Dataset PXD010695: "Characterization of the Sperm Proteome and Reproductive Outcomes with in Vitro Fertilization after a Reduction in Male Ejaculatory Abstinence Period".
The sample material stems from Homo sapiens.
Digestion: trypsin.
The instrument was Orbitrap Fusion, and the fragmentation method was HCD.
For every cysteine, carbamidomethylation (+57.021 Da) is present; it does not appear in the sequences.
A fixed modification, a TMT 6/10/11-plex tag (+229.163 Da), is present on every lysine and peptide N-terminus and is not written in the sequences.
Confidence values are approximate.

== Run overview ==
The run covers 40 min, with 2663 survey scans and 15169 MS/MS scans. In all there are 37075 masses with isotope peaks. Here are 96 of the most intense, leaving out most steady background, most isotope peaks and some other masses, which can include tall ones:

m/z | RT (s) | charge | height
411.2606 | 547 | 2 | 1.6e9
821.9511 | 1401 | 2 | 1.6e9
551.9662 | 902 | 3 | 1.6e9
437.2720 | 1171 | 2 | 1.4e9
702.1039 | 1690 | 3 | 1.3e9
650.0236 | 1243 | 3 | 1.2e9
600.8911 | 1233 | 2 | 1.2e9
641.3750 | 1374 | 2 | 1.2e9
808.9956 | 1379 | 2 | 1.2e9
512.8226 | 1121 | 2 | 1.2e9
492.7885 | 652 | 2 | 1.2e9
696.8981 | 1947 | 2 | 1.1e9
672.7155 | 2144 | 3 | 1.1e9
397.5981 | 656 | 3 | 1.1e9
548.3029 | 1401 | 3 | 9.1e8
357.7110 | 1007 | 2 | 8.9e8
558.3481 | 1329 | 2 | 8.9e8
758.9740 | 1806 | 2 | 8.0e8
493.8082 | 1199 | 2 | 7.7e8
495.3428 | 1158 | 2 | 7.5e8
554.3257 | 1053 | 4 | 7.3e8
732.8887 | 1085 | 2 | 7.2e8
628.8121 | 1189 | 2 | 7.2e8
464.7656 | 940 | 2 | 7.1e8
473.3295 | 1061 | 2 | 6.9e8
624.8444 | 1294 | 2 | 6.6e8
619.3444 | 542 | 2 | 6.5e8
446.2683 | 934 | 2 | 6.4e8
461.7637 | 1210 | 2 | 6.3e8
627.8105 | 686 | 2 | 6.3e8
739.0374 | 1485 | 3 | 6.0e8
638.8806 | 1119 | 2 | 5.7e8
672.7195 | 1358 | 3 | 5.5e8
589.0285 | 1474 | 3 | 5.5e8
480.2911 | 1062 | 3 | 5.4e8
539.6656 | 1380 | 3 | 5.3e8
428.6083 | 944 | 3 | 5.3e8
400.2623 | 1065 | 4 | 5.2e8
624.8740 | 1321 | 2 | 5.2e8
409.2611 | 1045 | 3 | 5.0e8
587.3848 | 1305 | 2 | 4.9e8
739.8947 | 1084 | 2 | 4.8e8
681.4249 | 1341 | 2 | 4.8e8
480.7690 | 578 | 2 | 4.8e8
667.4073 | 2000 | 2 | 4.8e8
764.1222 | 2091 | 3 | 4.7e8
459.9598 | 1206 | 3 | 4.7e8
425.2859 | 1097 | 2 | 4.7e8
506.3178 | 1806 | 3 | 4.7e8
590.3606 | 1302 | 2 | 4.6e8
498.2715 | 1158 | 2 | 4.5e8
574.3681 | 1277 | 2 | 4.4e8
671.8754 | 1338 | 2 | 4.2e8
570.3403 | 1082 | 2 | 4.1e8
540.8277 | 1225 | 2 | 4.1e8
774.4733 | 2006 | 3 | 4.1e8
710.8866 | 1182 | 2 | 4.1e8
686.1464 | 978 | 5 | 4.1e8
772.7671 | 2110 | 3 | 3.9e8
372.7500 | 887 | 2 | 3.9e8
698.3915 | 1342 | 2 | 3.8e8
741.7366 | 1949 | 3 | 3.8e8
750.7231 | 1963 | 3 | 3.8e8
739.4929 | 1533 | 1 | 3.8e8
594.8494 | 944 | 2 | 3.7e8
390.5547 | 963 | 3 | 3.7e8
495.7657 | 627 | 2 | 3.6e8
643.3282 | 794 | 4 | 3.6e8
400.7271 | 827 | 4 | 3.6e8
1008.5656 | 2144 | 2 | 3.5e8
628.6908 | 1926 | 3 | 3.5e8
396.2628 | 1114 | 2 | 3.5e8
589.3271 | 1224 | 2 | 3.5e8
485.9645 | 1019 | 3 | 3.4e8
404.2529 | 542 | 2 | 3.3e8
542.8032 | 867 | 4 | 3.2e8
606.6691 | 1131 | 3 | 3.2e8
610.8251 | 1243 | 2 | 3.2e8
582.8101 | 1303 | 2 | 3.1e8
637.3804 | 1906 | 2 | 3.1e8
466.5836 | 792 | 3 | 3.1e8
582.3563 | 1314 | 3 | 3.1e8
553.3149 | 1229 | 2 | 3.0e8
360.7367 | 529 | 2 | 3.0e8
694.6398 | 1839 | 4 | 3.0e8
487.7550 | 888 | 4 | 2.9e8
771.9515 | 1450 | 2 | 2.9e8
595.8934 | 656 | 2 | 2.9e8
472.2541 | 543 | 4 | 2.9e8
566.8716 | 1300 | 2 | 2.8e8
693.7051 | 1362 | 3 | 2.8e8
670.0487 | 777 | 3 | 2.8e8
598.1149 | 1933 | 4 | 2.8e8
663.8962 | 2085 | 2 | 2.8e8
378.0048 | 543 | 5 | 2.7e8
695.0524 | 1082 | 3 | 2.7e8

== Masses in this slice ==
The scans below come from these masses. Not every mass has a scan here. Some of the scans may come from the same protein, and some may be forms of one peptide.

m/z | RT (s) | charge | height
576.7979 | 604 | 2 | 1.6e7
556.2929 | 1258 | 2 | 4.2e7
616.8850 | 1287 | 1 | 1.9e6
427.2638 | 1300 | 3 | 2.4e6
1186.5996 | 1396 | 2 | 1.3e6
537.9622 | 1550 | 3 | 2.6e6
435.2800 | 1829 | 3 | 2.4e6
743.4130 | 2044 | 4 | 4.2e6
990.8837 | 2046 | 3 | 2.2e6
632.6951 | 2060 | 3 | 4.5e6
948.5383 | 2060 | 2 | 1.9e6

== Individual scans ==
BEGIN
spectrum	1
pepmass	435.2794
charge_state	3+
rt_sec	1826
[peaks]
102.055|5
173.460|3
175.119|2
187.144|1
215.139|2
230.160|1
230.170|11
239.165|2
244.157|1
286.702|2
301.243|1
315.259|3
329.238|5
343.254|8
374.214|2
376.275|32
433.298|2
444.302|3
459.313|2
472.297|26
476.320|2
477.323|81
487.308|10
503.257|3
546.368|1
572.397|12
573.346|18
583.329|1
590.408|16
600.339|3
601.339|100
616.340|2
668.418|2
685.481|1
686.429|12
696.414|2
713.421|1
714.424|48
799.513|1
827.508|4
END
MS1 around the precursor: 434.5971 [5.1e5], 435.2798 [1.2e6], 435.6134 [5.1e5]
Proposed sequence: EIEILTK
Posterior probability: 0.25
Other candidates: IEELITK (confidence 0.20); LEELITK (confidence 0.20); LEELLTK (confidence 0.20); another sequence or form (confidence 0.15)
Peak labels (top candidate):
601.339	b3
477.323	y2
714.424	b4
376.275	y1
472.297	b2
573.346	a3
590.408	y3
686.429	a4
572.397	y3-18
230.170	tag ion
102.055	imm(E)
827.508	b5
444.302	a2
459.313	y2-18
239.165	y2^2+
286.702	y3-18^2+
215.139	internal LT
696.414	b4-18
583.329	b3-18
685.481	y4-18
230.160	y2-18^2+
187.144	internal LT-28
799.513	a5

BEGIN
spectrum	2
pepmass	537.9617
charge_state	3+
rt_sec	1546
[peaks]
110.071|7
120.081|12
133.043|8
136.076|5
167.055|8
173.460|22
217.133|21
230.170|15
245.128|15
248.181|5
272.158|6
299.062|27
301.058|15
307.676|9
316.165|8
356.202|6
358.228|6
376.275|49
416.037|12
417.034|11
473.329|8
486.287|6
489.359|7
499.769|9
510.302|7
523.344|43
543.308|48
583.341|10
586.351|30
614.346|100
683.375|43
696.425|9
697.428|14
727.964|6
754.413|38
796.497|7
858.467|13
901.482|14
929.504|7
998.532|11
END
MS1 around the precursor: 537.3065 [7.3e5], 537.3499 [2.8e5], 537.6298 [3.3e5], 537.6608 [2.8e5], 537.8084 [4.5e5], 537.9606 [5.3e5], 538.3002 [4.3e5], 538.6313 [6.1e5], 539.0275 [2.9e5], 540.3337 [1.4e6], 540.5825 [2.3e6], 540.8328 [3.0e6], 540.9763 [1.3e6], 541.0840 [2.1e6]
Proposed sequence: GAQGAPFACFK
Posterior probability: 0.99
Protein: Disintegrin and metalloproteinase domain-containing protein 18 (ADAM18, Q9Y3Q7)
Peak labels:
614.346	b5
376.275	y1
543.308	b4
683.375	y3
523.344	y2
754.413	y4
586.351	a5
217.133	internal PF-28
230.170	tag ion
245.128	internal PF
901.482	y5
858.467	b7
120.081	imm(F)
998.532	y6
499.769	y6^2+
133.043	imm(C(cam))
316.165	internal APF
929.504	b8
358.228	b2
486.287	b3

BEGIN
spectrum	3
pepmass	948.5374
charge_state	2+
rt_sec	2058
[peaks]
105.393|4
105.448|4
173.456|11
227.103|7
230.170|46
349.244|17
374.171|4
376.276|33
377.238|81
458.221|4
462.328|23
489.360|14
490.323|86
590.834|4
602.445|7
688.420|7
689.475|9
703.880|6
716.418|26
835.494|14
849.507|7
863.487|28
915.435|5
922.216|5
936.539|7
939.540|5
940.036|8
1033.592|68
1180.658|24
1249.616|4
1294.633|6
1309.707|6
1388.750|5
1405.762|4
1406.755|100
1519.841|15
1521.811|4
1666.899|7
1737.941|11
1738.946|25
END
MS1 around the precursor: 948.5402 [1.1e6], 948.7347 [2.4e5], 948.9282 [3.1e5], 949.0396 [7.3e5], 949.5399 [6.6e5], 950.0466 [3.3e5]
Proposed sequence: FLPEFPSCSLLK
Posterior probability: 0.99
Protein: Leucine-rich repeat-containing protein 40 (LRRC40, Q9H9A6)
Peak labels:
1406.755	y10
490.323	b2
377.238	b1
1033.592	y7
230.170	tag ion
376.276	y1
863.487	b5
716.418	b4
1180.658	y8
462.328	a2
349.244	a1
1519.841	y11
489.360	y2
835.494	a5
689.475	y4
940.036	precursor-18^2+ iso1
849.507	y5
227.103	internal PE
936.539	y6
688.420	a4
602.445	y3
1309.707	y9
703.880	y10^2+
1294.633	b9
939.540	precursor-18^2+
1388.750	y10-18
374.171	internal PEF
590.834	y8^2+

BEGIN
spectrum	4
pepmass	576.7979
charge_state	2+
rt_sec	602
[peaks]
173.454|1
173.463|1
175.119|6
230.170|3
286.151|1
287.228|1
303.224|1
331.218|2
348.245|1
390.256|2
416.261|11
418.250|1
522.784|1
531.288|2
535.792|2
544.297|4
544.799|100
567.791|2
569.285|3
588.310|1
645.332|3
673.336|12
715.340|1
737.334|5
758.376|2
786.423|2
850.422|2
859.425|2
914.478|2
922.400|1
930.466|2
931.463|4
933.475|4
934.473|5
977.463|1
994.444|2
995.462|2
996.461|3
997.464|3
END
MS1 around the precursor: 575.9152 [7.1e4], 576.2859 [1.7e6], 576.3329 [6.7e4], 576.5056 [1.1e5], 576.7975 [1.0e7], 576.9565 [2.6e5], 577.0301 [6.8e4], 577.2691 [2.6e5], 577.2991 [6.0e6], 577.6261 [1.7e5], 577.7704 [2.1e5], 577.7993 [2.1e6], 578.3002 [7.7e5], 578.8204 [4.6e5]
Proposed sequence: TSM(ox)GDLQR
Posterior probability: 0.99
Protein: Golgi-associated RAB2 interactor protein 3 (GARIN3, Q8TC56)
Peak labels:
544.799	precursor-64^2+
673.336	b5-64
416.261	y3
175.119	y1
737.334	b5
230.170	tag ion
531.288	y4
786.423	b6-64
390.256	a2
914.478	b7-64
758.376	y7-64
567.791	precursor-18^2+
850.422	b6
331.218	b1
286.151	y2-17
418.250	b2
588.310	y5
303.224	a1

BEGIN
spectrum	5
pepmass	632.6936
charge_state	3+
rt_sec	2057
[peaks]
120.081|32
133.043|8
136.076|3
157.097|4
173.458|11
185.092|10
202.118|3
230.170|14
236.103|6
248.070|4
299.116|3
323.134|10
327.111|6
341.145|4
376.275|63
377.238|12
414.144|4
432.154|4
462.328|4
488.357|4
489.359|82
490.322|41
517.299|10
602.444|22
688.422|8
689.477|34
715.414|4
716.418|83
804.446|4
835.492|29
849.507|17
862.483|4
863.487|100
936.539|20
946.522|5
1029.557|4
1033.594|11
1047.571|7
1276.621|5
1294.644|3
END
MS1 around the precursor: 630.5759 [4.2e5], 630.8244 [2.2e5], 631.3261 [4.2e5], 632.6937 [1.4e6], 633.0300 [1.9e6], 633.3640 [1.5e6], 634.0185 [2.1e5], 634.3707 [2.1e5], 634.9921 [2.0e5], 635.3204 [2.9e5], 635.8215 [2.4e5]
Same neutral mass as scan 3, at another charge and at about the same time. Shared peaks include that scan's b9, y1, y2, y3, y4, y5, y6 and y7.
Proposed sequence: FLPEFPSCSLLK
Posterior probability: 0.99
Protein: Leucine-rich repeat-containing protein 40 (LRRC40, Q9H9A6)
Peak labels:
863.487	b5
716.418	b4
489.359	y2
376.275	y1
490.322	b2
689.477	y4
120.081	imm(F)
835.492	a5
602.444	y3
936.539	y6
849.507	y5
230.170	tag ion
377.238	b1
1033.594	y7
185.092	internal PS
517.299	y7^2+
133.043	imm(C(cam))
688.422	a4
1047.571	b7
1276.621	b9-18
157.097	internal PS-28
1029.557	b7-18
462.328	a2
248.070	internal SC
432.154	internal PSCS
1294.644	b9

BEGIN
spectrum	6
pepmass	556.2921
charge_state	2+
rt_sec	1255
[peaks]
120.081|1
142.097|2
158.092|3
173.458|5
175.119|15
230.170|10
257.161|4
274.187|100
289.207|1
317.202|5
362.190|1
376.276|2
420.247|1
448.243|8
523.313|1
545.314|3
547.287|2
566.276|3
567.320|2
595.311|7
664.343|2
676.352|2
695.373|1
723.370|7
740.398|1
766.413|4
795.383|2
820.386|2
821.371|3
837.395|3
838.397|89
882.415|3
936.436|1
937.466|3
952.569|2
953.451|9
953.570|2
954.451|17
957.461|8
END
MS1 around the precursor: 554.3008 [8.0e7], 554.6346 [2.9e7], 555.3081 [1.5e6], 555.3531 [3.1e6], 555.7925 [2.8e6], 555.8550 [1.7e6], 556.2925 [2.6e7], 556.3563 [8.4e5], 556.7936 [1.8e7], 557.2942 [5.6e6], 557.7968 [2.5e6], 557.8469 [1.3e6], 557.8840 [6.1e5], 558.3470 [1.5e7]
Proposed sequence: SMFQDVR
Posterior probability: 0.99
Protein: Cytosolic purine 5'-nucleotidase (NT5C2, P49902)
Peak labels:
274.187	y2
838.397	b5
175.119	y1
230.170	tag ion
448.243	b2
595.311	b3
723.370	b4
317.202	b1
257.161	y2-17
937.466	b6
158.092	y1-17
821.371	b5-17
795.383	y6
547.287	precursor-18^2+
567.320	a3
820.386	b5-18
664.343	y5
120.081	imm(F)
420.247	a2
695.373	a4
289.207	a1

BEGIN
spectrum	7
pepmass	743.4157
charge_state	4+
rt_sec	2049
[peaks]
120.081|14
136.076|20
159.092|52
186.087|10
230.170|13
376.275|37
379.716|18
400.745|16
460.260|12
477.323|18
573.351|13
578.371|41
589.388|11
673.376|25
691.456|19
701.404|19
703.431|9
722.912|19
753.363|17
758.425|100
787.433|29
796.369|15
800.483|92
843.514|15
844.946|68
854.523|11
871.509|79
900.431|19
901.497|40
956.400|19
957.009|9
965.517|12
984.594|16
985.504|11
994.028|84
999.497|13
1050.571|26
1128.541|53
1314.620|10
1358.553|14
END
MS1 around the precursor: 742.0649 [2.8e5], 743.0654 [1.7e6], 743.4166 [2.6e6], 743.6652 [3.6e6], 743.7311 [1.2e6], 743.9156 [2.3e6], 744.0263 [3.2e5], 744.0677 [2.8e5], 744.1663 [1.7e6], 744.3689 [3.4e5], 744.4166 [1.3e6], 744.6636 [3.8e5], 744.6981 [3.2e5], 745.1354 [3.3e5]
Proposed sequence: TELQGLIGQLDEVSLEKNPCIR
Posterior probability: 0.99
Protein: BAG family molecular chaperone regulator 5 (BAG5, Q9UL15)
Peak labels:
758.425	b5
994.028	y15^2+
871.509	b6
844.946	y12^2+
901.497	y13^2+
787.433	y11^2+
1050.571	y16^2+
673.376	y9^2+
722.912	y10^2+
701.404	b4
984.594	b7
843.514	a6
573.351	b3
230.170	tag ion
965.517	y14^2+
460.260	b2
186.087	internal QG
957.009	y14-17^2+

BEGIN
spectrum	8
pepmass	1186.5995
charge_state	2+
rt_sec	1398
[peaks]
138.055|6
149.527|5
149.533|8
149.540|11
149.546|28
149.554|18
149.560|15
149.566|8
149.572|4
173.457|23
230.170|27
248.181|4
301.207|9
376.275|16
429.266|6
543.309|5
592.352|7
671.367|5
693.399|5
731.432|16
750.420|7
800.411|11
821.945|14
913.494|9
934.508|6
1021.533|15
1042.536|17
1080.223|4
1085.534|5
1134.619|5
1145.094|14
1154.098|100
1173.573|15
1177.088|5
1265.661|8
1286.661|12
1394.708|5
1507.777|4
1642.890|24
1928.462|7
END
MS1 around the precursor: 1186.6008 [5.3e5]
Proposed sequence: AQGGQELEMISGTM(ox)TSEK as its M+1 isotope
Posterior probability: 0.99
Protein: Golgi-associated RAB2 interactor protein 3 (GARIN3, Q8TC56)
Peak labels:
1154.098	precursor-64^2+
230.170	tag ion
1042.536	b8
376.275	y1
1021.533	y8-64
1173.573	b9
1286.661	b10
800.411	b6
301.207	b1
913.494	b7
1265.661	y10-64
592.352	y3
429.266	b2
934.508	y7-64
693.399	y4
671.367	b5
1085.534	y8
543.309	b4
1134.619	y9-64
1177.088	precursor-18^2+
1394.708	y11-64
1507.777	y12-64

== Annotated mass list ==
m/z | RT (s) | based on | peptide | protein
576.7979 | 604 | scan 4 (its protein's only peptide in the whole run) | TSM(ox)GDLQR | GARIN3 (rests on one peptide)
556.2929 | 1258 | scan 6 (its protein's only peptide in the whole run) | SMFQDVR | NT5C2 (rests on one peptide)
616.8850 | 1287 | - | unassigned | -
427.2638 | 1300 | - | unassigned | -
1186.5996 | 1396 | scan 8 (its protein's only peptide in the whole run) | AQGGQELEMISGTM(ox)TSEK as its M+1 isotope | GARIN3 (rests on one peptide)
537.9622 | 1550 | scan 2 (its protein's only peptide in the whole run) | GAQGAPFACFK | ADAM18 (rests on one peptide)
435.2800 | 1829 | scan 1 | EIEILTK (only a guess) | -
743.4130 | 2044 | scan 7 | TELQGLIGQLDEVSLEKNPCIR | BAG5
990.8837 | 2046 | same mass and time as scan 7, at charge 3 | TELQGLIGQLDEVSLEKNPCIR | BAG5
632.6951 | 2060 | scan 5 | FLPEFPSCSLLK | LRRC40
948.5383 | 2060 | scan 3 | FLPEFPSCSLLK | LRRC40

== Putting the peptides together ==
- Scans 4 and 8: 2 peptides of Golgi-associated RAB2 interactor protein 3 (GARIN3, Q8TC56). These scans cover residues 23-30 and 577-594 of its 605 residues.